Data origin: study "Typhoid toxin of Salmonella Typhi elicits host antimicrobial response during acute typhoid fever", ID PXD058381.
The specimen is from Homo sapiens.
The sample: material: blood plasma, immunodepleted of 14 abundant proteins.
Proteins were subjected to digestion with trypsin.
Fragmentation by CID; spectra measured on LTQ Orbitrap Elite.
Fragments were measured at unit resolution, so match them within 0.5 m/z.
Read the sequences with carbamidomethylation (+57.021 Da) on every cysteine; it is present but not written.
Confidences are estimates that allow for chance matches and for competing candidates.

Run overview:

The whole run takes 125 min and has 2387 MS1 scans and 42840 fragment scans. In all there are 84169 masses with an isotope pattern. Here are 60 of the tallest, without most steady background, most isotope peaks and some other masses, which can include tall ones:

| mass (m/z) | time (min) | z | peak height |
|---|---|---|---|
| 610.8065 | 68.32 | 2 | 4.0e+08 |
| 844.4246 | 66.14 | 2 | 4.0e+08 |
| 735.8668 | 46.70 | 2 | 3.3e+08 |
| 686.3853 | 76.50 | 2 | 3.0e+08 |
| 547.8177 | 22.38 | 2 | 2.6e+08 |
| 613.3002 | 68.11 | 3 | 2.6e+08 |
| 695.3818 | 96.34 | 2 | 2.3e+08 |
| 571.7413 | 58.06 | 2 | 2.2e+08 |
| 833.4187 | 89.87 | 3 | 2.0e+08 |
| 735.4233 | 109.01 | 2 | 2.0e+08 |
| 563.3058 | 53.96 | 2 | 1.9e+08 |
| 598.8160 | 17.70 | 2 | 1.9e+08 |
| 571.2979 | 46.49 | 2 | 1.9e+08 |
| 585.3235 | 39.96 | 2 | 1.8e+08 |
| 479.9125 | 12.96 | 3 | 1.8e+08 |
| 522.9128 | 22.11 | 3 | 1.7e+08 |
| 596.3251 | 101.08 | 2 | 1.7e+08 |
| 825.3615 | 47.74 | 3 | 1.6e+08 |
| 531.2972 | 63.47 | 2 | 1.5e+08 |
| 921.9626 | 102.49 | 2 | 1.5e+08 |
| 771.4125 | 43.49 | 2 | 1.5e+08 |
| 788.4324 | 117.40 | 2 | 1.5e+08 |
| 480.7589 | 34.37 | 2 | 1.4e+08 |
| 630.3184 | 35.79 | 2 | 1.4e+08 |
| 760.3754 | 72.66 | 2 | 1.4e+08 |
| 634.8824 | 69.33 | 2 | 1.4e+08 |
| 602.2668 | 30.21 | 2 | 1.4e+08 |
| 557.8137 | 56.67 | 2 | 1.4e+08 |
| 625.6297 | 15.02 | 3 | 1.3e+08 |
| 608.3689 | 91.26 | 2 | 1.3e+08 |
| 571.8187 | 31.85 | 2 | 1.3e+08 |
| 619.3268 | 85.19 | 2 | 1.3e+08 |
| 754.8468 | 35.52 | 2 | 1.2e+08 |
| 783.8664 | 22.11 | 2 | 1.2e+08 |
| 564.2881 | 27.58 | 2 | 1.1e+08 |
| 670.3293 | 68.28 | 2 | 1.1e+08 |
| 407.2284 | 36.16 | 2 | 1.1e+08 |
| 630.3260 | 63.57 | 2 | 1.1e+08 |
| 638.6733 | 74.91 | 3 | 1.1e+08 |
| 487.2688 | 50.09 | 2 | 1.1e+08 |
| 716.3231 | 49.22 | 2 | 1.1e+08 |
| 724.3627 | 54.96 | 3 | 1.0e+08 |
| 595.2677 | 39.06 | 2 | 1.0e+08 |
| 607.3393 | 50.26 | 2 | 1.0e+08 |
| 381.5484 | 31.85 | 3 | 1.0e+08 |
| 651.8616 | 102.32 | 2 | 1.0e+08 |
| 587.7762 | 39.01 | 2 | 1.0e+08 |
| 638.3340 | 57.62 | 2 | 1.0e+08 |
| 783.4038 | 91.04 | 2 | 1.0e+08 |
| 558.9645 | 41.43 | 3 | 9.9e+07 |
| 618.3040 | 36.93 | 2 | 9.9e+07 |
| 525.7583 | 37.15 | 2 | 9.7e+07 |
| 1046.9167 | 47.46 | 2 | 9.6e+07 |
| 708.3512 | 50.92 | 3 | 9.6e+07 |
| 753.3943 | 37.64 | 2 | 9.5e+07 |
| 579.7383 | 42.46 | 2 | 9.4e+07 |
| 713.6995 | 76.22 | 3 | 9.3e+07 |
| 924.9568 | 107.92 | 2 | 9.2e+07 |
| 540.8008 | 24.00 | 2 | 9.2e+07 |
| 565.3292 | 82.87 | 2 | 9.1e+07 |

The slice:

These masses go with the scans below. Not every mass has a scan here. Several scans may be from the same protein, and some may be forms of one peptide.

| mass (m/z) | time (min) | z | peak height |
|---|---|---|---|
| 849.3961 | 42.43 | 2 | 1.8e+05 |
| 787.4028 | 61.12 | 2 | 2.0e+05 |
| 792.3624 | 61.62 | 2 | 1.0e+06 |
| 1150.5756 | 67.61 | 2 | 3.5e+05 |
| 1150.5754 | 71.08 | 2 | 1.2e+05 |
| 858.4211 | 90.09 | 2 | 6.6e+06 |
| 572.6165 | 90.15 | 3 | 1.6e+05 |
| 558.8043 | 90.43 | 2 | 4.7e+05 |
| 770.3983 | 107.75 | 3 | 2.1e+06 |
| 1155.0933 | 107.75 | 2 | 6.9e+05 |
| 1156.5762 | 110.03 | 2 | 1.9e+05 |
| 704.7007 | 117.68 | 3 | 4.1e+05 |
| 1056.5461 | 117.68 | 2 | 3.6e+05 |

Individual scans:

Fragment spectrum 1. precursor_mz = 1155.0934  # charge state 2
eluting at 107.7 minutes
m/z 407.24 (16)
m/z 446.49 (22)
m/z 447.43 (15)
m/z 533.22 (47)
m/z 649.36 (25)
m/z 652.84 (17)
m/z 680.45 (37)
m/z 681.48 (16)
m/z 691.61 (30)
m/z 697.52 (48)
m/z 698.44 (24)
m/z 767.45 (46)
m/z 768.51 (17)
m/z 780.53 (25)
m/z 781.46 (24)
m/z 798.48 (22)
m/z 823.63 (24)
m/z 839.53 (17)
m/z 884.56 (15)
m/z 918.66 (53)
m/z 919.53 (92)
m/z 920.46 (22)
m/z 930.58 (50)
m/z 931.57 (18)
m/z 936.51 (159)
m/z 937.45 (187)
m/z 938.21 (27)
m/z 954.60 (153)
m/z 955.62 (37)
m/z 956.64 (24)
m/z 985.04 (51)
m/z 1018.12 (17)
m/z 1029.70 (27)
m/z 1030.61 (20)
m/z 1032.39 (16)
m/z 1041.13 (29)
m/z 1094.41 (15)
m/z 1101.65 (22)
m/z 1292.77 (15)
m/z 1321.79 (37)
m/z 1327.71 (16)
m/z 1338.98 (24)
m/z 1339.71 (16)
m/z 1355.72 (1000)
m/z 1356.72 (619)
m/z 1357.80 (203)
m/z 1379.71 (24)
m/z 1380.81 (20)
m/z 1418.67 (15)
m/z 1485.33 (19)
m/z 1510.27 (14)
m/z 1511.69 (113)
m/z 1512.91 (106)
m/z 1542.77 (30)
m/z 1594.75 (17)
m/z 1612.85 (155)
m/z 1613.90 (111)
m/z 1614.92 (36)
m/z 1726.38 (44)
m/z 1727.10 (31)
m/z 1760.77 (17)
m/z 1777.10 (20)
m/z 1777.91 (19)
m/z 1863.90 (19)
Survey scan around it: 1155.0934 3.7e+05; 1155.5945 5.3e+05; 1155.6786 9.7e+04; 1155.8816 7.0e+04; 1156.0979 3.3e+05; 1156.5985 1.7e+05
Assigned peaks:
446.49  y4
533.22  y5 +S
767.45  y7 +SF
930.58  y8 +Y
1029.70  y9 +V
1355.72  y12 +PND
1511.69  y13 +K[Formyl]
1612.85  y14 +T
1041.13  y18^2
697.52  b6
798.48  b7 +T
954.60  b8 +K[Formyl]
1379.71  b12
1542.77  b13 +Y
918.66  y16-H2O^2
780.53  b7-H2O
936.51  b8-H2O
937.45  b8-NH3
698.44  b6+i
768.51  y7+i
931.57  y8+i
955.62  b8+i
1030.61  y9+i
1356.72  y12+i
1380.81  b12+i
1613.90  y14+i
Proposed peptides:
#1 DILNQITK[Formyl]PNDVYSFSLASR (high)

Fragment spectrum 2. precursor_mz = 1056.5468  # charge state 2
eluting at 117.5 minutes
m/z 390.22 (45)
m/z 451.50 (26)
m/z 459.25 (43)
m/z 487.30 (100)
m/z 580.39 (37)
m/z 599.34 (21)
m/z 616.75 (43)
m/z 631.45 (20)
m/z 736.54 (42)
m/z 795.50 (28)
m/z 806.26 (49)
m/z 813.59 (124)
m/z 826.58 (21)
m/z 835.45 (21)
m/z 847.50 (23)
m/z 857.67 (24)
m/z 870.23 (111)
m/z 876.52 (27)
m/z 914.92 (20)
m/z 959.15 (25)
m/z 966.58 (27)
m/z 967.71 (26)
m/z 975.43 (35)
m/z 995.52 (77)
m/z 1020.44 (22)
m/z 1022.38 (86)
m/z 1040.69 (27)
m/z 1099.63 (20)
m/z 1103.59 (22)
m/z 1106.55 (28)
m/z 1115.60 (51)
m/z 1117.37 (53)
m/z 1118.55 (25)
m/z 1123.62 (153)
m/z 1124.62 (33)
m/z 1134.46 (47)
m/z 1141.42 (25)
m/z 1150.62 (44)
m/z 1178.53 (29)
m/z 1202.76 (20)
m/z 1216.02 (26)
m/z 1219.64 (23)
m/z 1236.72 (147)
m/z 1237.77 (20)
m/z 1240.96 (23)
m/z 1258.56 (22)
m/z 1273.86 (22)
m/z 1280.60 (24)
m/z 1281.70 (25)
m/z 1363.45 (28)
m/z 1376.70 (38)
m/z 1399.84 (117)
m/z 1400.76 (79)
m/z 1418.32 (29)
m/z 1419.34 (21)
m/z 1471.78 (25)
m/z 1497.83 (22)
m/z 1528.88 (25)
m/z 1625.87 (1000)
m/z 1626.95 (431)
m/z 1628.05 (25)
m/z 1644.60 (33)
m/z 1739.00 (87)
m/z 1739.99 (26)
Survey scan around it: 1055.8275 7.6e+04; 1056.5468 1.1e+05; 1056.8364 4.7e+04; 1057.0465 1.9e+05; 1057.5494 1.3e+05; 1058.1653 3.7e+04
Assigned peaks:
580.39  y4
736.54  y5 +K[Formyl]
835.45  y6 +V
995.52  y7 +C
1123.62  y8 +Q
1236.72  y9 +L
1399.84  y10 +Y
1528.88  y11 +E
1625.87  y12 +P
813.59  y12^2
1739.00  y13 +L
870.23  y13^2
487.30  b4
876.52  b7 +PEY
1376.70  b11
1106.55  y8-NH3
1219.64  y9-NH3
1099.63  b9-H2O
1124.62  y8+i
1237.77  y9+i
1400.76  y10+i
1626.95  y12+i
1739.99  y13+i
Proposed peptides:
#1 YPILPEYLQCVK[Formyl]ELYR (high)

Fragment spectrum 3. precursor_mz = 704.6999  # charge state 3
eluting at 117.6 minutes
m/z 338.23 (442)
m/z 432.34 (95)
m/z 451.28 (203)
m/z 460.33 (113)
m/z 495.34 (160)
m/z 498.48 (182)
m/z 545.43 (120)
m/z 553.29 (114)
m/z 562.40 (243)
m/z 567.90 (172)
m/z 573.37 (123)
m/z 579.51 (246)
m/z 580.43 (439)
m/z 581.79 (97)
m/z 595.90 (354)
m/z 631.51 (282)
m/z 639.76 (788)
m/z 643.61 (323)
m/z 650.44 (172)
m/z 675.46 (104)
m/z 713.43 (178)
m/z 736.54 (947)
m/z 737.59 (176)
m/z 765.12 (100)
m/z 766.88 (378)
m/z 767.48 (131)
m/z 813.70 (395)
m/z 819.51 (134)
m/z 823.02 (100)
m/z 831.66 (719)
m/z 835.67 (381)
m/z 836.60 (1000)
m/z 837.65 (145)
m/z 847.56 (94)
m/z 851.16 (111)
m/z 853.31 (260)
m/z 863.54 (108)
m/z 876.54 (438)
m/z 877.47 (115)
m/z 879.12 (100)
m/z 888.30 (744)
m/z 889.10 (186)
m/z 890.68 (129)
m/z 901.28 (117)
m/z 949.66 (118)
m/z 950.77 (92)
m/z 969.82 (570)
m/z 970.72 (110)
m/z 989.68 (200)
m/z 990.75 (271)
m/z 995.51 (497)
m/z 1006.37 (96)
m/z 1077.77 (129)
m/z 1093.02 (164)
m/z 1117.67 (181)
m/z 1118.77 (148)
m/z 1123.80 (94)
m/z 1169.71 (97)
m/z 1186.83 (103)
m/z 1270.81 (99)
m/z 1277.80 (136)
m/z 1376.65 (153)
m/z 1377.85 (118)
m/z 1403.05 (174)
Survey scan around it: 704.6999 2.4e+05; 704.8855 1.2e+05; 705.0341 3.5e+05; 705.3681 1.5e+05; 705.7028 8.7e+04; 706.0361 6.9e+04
Same neutral mass as scan 2, at another charge and at about the same time. The peaks in common include scan 2's b7, b11, y4, y5, y6, y7, y8 and y12^2.
Assigned peaks:
338.23  y2 +YR
451.28  y3 +L
580.43  y4 +E
736.54  y5 +K[Formyl]
835.67  y6 +V
995.51  y7 +C
498.48  y7^2
1123.80  y8 +Q
765.12  y11^2 +EYL
813.70  y12^2 +P
713.43  b6
876.54  b7 +Y
989.68  b8 +L
495.34  b8^2
1117.67  b9 +Q
1277.80  b10 +C
639.76  b10^2
1376.65  b11 +V
766.88  b12^2 +K[Formyl]
831.66  b13^2 +E
888.30  b14^2 +L
969.82  b15^2 +Y
879.12  b14-H2O^2
562.40  y8^2 or y4-H2O
737.59  y5+i
877.47  b7+i
1118.77  b9+i
Proposed peptides:
#1 YPILPEYLQCVK[Formyl]ELYR (high)

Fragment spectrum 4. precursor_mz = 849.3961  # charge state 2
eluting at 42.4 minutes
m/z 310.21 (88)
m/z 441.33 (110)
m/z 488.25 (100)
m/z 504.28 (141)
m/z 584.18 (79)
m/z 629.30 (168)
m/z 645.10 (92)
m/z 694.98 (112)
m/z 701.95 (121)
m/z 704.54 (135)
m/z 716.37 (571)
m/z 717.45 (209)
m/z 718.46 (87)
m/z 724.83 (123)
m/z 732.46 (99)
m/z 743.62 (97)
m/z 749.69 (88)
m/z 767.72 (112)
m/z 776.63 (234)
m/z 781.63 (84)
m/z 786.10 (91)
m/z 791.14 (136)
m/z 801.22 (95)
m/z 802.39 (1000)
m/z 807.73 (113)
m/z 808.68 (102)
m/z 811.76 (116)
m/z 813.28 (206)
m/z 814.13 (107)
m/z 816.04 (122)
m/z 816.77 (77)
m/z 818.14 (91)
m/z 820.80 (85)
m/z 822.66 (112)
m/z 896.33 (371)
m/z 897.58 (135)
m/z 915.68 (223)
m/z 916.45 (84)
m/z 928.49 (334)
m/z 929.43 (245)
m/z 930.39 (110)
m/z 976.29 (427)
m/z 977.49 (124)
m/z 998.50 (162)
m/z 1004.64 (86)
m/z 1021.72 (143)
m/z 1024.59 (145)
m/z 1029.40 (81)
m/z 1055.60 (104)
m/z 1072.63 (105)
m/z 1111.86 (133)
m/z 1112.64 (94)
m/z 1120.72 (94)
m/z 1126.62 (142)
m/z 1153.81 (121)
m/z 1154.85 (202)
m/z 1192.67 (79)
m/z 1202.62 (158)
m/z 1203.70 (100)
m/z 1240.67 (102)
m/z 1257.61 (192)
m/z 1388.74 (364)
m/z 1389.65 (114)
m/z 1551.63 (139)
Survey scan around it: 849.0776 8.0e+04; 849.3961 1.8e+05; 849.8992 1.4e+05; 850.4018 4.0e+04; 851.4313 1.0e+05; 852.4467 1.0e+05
Assigned peaks:
310.21  y2 +YQ
896.33  y7
1024.59  y8 +K
802.39  b7
998.50  b9 +PV
1126.62  b10 +Q
1257.61  b11 +M
1388.74  b12 +M
694.98  b12^2
1551.63  b13 +Y
441.33  y3 or b4-NH3
1240.67  y10 or b11-NH3
1389.65  b12+i
Proposed peptides:
#1 VTEQESKPVQMMYQ (very high)

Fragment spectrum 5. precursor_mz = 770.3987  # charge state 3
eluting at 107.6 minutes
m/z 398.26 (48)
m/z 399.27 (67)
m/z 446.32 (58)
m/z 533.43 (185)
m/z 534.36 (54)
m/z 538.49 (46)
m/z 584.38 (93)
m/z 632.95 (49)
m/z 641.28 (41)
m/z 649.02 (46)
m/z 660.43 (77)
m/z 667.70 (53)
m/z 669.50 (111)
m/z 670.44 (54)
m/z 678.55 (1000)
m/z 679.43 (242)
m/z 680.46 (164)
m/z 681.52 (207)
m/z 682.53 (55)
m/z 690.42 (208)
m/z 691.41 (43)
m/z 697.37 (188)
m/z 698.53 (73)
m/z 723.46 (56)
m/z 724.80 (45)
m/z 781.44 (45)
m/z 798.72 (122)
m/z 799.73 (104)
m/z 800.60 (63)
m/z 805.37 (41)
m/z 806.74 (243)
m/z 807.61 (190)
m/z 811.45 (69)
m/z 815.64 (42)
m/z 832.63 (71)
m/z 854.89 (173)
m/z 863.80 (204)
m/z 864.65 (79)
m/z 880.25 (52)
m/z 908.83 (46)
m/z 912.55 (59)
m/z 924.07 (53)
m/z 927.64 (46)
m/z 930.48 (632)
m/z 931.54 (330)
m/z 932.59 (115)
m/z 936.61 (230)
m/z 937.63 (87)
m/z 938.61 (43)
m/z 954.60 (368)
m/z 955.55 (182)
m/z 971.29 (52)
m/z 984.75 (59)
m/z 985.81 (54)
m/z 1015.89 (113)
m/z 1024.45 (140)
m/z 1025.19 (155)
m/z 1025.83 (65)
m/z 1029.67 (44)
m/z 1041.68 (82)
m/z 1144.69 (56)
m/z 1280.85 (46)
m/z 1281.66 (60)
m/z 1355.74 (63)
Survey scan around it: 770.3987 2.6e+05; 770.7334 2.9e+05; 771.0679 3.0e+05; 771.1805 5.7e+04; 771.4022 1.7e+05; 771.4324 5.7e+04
The same neutral mass as scan 1, in a different charge state and at about the same time. The peaks in common include scan 1's b6, b8, y4, y5, y8, y9 and y12.
Assigned peaks:
446.32  y4
533.43  y5 +S
930.48  y8 +YSF
1029.67  y9 +V
1144.69  y10 +D
1355.74  y12 +PN
678.55  y12^2
863.80  y15^2 +ITK[Formyl]
927.64  y16^2 +Q
984.75  y17^2 +N
584.38  b5
697.37  b6 +I
954.60  b8 +TK[Formyl]
1280.85  b11 +PND
690.42  b12^2 +V
815.64  b14^2 +YS
1024.45  b18^2
912.55  y8-H2O
781.44  b7-NH3
936.61  b8-H2O
681.52  b12-H2O^2
669.50  a6 or y12-H2O^2
806.74  b14-H2O^2 or y14^2
534.36  y5+i
698.53  b6+i
931.54  y8+i
937.63  b8-H2O+i
955.55  b8+i
Proposed peptides:
#1 DILNQITK[Formyl]PNDVYSFSLASR (high)

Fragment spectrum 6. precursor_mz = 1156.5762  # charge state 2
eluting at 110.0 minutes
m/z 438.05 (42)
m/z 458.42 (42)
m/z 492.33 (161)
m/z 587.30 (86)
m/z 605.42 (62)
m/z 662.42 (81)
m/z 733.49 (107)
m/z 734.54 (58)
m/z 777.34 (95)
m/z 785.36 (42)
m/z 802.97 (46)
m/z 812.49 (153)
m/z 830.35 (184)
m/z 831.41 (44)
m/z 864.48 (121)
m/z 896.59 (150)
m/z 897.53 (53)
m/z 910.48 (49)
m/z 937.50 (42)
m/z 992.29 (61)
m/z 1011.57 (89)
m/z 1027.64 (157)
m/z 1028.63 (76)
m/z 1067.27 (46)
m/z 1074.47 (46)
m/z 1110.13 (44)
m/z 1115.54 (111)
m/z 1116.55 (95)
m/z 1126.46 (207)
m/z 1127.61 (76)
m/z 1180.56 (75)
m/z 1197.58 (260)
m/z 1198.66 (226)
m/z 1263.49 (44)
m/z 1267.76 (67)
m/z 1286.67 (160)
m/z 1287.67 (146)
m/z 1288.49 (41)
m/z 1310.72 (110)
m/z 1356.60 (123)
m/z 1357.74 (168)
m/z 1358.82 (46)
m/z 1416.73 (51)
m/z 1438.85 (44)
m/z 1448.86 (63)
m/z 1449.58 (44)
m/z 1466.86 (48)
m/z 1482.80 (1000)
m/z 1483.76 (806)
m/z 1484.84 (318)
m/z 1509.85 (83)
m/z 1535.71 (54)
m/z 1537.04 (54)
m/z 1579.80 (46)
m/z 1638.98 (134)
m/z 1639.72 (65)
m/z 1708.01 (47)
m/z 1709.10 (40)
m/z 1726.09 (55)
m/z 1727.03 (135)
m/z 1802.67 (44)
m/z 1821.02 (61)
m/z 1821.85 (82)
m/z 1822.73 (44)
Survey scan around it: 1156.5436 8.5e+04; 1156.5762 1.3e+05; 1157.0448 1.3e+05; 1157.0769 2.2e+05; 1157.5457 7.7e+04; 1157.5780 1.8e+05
Assigned peaks:
492.33  y4
605.42  y5 +I
733.49  y6 +Q
896.59  y7 +Y
1027.64  y8 +M
1286.67  y10 +QM
1482.80  y12 +PV
1638.98  y13 +K[Formyl]
458.42  b4
587.30  b5 +E
830.35  b7 +SK[Formyl]
1416.73  b12
1579.80  b13 +Y
1821.02  b15 +QI
812.49  b7-H2O
910.48  b8-NH3
1267.76  b11-H2O
734.54  y6+i
831.41  b7+i
897.53  y7+i
1028.63  y8+i
1287.67  y10+i
1483.76  y12+i
1821.85  b15+i
Proposed peptides:
#1 VTEQESK[Formyl]PVQMMYQIGLFR (moderate)
#2 VTEQES[Formyl]KPVQMMYQIGLFR (very low)
These differ only in where the modification sits.

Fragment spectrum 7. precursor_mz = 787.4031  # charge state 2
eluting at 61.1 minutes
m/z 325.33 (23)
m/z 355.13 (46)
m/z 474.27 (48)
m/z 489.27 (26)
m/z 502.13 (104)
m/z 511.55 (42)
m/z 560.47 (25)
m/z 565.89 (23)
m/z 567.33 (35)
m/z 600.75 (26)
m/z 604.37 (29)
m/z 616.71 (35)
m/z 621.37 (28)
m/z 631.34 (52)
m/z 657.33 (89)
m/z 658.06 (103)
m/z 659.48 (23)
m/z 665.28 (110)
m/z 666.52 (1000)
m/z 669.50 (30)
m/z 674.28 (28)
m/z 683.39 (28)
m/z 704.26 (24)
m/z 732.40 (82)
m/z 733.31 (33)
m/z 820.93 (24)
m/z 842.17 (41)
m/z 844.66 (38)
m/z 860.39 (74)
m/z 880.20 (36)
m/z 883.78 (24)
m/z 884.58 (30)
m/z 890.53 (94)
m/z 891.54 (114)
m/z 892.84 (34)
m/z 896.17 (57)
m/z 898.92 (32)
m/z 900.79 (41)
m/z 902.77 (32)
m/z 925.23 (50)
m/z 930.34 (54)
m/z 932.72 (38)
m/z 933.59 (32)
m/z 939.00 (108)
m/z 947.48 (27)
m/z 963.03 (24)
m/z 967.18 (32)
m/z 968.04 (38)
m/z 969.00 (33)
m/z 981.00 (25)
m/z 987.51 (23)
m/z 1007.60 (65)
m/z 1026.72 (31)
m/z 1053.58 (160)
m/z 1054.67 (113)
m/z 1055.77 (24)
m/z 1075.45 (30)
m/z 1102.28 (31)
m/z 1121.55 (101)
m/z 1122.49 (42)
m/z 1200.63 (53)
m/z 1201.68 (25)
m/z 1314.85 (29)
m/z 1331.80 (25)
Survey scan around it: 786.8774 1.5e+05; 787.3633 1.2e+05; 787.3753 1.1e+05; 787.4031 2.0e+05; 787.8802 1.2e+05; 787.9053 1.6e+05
Assigned peaks:
489.27  y4
631.34  y6 +AA
732.40  y7 +T
860.39  y8 +Q
1007.60  y9 +F
1121.55  y10 +N
1331.80  y12 +PI
666.52  y12^2
567.33  b5
1200.63  b11
657.33  y12-H2O^2
733.31  y7+i
1122.49  y10+i
1201.68  b11+i
Proposed peptides:
#1 LEPINFQTAADQAR (very high)

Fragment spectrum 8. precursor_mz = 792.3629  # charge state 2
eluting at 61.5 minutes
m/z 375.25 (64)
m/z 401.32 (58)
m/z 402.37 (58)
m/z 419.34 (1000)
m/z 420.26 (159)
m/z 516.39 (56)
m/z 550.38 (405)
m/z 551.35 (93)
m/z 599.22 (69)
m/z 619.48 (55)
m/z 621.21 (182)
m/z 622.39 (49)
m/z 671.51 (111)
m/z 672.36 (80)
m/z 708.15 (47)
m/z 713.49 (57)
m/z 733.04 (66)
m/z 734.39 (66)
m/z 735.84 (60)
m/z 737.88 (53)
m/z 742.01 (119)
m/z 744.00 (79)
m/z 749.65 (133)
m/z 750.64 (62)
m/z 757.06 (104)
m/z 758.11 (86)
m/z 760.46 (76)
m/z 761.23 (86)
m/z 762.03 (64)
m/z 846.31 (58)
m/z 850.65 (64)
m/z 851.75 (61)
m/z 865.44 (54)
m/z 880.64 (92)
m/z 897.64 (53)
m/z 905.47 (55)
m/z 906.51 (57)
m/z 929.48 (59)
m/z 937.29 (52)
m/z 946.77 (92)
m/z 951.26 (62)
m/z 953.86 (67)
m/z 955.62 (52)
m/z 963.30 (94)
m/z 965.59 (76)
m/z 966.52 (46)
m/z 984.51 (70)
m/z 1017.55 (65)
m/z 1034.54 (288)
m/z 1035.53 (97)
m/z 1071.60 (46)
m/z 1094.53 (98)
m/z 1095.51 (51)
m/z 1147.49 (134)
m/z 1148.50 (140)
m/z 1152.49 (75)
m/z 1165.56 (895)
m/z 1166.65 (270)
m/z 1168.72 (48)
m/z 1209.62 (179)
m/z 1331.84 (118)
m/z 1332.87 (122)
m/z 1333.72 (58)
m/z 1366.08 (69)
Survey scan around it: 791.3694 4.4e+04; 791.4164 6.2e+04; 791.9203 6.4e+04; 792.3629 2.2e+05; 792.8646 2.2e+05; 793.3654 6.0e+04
Assigned peaks:
419.34  y3 +PFR
550.38  y4 +M
621.21  y5 +A
749.65  y6 +Q
850.65  y7 +T
965.59  y8 +D
1094.53  y9 +E
1209.62  y10 +D
757.06  y12^2 +FK[Formyl]
375.25  b3 +AFK[Formyl]
619.48  b5 +DE
734.39  b6 +D
1034.54  b9 +TQA
1165.56  b10 +M
401.32  y3-H2O
1017.55  b9-NH3
1147.49  b10-H2O
1148.50  b10-NH3
420.26  y3+i
551.35  y4+i
622.39  y5+i
750.64  y6+i
966.52  y8+i
1035.53  b9+i
1095.51  y9+i
1166.65  b10+i
Proposed peptides:
#1 AFK[Formyl]DEDTQAMPFR (low)
#2 [Formyl]-AFKDEDTQAMPFR (very low)
These differ only in where the modification sits.

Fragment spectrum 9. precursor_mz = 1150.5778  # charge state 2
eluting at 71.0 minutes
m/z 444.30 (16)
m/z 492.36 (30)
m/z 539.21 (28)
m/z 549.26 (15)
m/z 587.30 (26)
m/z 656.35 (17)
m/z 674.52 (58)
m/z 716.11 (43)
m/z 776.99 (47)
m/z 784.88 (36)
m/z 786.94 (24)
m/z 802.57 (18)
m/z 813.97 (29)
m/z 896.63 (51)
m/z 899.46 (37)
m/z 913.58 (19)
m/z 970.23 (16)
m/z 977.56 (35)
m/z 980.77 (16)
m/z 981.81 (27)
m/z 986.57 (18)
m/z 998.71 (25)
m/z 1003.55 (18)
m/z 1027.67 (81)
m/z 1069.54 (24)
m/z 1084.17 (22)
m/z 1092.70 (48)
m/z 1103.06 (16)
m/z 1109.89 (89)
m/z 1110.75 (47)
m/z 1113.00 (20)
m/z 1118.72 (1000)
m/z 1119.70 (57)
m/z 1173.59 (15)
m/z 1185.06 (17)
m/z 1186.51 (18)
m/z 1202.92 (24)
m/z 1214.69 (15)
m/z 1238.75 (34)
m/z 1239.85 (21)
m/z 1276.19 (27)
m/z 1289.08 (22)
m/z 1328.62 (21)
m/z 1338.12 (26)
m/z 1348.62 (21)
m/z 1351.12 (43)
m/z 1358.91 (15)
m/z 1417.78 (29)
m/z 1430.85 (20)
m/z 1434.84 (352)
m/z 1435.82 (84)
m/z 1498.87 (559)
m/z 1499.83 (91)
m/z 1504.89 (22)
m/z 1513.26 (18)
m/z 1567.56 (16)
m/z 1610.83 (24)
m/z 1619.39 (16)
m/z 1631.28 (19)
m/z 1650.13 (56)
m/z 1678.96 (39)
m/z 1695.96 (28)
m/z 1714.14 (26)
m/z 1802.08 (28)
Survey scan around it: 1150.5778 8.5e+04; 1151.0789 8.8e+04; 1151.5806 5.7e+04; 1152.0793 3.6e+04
Assigned peaks:
492.36  y4
896.63  y7 +YQI
1027.67  y8 +M
1498.87  y12
813.97  y13^2 +K
1714.14  y14 +S
587.30  b5
674.52  b6 +S
899.46  b8 +KP
998.71  b9 +V
1678.96  b14-NH3
1499.83  y12+i
Proposed peptides:
#1 VTEQESKPVQM[Oxidation]MYQIGLFR (high)
#2 VTEQESKPVQMM[Oxidation]YQIGLFR (very low)
These differ only in where the modification sits.

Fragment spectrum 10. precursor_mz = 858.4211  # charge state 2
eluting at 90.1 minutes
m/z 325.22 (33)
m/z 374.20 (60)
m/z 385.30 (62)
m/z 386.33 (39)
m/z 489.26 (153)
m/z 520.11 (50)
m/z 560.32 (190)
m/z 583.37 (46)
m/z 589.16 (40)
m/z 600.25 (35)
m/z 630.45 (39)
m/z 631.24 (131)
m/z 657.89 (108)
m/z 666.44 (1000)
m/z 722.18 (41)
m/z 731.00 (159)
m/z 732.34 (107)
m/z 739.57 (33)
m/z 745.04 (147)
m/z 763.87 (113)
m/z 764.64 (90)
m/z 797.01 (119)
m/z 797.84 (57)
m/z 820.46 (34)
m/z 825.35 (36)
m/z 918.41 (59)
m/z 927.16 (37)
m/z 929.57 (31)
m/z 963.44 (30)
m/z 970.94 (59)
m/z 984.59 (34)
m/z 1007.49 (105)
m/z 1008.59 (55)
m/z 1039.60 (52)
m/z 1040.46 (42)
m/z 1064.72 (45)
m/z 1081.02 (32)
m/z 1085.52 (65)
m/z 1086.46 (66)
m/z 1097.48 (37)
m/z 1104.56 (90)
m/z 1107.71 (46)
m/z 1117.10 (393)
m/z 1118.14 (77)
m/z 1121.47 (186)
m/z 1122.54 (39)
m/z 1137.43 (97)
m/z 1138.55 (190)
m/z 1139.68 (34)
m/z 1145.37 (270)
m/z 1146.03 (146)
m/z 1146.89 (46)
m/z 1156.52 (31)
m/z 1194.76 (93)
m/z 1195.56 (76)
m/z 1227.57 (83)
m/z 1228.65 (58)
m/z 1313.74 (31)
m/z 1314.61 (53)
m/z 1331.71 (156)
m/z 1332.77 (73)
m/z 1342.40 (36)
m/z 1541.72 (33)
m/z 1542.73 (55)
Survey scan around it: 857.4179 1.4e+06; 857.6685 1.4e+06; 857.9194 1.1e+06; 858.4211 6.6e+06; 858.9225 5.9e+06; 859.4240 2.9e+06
Against scan 7, the neutral mass is about 142.04 Da heavier. Shared peaks include scan 7's y4, y6, y7, y9, y10, y12 and y12^2.
Assigned peaks:
374.20  y3 +QAR
489.26  y4 +D
560.32  y5 +A
631.24  y6 +A
732.34  y7 +T
1007.49  y9 +FQ
1121.47  y10 +N
1331.71  y12 +PI
666.44  y12^2
731.00  y13^2 +E
385.30  b4
984.59  b9
1085.52  b10 +T
1156.52  b11 +A
1227.57  b12 +A
1541.72  b15 +DQA
1104.56  y10-NH3
1313.74  y12-H2O
1138.55  b11-H2O
1008.59  y9+i
1122.54  y10+i
1139.68  b11-H2O+i
1228.65  b12+i
1332.77  y12+i
Proposed peptides:
#1 [Formyl]-GGLEPINFQTAADQAR (high)

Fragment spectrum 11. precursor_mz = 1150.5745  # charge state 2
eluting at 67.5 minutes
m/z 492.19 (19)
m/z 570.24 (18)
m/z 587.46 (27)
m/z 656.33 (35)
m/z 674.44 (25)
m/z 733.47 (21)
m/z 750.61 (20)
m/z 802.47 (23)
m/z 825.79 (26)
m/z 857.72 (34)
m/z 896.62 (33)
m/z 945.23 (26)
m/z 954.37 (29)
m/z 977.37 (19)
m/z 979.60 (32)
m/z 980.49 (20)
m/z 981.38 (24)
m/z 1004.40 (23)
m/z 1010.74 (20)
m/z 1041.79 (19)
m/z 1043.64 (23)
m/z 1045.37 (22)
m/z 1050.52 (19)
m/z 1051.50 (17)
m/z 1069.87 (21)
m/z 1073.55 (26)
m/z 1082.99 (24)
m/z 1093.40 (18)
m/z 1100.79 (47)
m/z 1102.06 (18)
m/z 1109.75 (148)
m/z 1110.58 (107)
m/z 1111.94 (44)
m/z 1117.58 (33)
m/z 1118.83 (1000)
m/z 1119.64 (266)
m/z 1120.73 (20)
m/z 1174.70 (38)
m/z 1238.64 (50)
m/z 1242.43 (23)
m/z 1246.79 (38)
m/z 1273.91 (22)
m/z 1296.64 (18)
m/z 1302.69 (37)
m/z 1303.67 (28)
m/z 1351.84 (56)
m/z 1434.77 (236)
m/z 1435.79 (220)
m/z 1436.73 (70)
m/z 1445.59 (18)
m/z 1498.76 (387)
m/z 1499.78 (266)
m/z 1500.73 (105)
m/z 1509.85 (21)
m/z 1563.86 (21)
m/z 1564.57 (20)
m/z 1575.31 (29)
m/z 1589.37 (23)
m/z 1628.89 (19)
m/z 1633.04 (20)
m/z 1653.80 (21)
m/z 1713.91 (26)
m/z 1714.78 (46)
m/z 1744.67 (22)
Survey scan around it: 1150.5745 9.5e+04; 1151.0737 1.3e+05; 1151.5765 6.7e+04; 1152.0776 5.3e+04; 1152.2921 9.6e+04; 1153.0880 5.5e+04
Same precursor as scan 9, but 4 min earlier. A modification may sit on another residue here, which would move the fragments between the two sites. The peaks in common include that scan's b6, y7, y12 and y14.
Assigned peaks:
733.47  y6
896.62  y7 +Y
1043.64  y8 +M[Oxidation]
1174.70  y9 +M
1302.69  y10 +Q
1498.76  y12 +PV
1713.91  y14 +SK
857.72  y14^2
674.44  b6
802.47  b7 +K
656.33  b6-H2O
1109.75  b10-NH3
1110.58  b10-NH3+i
1303.67  y10+i
1499.78  y12+i
Proposed peptides:
#1 VTEQESKPVQMM[Oxidation]YQIGLFR (moderate)
#2 VTEQESKPVQM[Oxidation]MYQIGLFR (very low)
These differ only in where the modification sits.

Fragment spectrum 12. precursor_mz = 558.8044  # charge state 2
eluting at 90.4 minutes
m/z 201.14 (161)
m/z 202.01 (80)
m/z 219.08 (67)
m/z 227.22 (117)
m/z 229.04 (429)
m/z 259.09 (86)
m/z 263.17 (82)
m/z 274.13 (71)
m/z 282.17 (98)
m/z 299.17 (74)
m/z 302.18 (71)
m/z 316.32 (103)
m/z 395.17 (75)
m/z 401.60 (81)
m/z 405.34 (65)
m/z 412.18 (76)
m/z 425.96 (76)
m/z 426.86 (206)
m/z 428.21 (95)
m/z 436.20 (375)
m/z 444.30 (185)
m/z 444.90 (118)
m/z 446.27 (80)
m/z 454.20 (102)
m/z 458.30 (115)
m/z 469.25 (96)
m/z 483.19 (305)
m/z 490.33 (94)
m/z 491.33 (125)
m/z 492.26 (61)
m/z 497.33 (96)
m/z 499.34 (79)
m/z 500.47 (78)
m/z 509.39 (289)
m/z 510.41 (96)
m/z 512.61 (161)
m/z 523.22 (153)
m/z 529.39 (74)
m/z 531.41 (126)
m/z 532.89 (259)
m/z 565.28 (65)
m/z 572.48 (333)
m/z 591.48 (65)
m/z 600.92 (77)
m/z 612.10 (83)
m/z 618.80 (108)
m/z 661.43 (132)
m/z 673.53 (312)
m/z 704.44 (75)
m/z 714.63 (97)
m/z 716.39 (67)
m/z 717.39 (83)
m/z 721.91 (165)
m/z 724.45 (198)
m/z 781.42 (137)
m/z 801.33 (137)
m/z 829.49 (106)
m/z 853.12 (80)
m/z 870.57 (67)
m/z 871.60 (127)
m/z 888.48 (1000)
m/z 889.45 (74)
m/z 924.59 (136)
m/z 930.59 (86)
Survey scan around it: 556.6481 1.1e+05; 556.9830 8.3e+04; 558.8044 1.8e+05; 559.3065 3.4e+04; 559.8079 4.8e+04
Assigned peaks:
458.30  y4
572.48  y5 +N
673.53  y6 +T
801.33  y7 +Q
888.48  y8 +S
444.90  y8^2
509.39  y9^2 +E
229.04  b2 +VE
316.32  b3 +S
444.30  b4 +Q
716.39  b7 +TNG
829.49  b8 +I
870.57  y8-H2O
924.59  b9-H2O
201.14  a2
889.45  y8+i
Proposed peptides:
#1 VESQTNGIIR (very high)

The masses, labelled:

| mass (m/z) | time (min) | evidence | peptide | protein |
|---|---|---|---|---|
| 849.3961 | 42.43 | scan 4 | VTEQESKPVQMMYQ | SERPINB14 of Gallus gallus, a contaminant |
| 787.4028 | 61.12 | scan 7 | LEPINFQTAADQAR | SERPINB14 of Gallus gallus, a contaminant |
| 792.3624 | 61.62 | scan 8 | AFK[Formyl]DEDTQAMPFR (site uncertain) | SERPINB14 of Gallus gallus, a contaminant |
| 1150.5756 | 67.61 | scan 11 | VTEQESKPVQMM[Oxidation]YQIGLFR (site uncertain) | SERPINB14 of Gallus gallus, a contaminant |
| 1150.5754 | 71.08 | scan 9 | VTEQESKPVQM[Oxidation]MYQIGLFR (site uncertain) | SERPINB14 of Gallus gallus, a contaminant |
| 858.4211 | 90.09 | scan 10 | [Formyl]-GGLEPINFQTAADQAR | SERPINB14 of Gallus gallus, a contaminant |
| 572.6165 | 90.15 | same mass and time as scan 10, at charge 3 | [Formyl]-GGLEPINFQTAADQAR | SERPINB14 of Gallus gallus, a contaminant |
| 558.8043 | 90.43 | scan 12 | VESQTNGIIR | SERPINB14 of Gallus gallus, a contaminant |
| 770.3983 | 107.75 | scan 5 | DILNQITK[Formyl]PNDVYSFSLASR | SERPINB14 of Gallus gallus, a contaminant |
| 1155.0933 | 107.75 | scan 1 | DILNQITK[Formyl]PNDVYSFSLASR | SERPINB14 of Gallus gallus, a contaminant |
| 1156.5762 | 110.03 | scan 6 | VTEQESK[Formyl]PVQMMYQIGLFR (site uncertain) | SERPINB14 of Gallus gallus, a contaminant |
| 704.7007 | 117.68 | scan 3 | YPILPEYLQCVK[Formyl]ELYR | SERPINB14 of Gallus gallus, a contaminant |
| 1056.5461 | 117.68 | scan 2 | YPILPEYLQCVK[Formyl]ELYR | SERPINB14 of Gallus gallus, a contaminant |

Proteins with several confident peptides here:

- Scans 1, 2, 3, 4, 5, 6, 7, 8, 9, 10, 11 and 12: 8 peptides of Ovalbumin (SERPINB14, P01012, Gallus gallus), a common contaminant. These scans cover residues 86-105, 112-143, 150-159 and 188-219 of its 386 residues.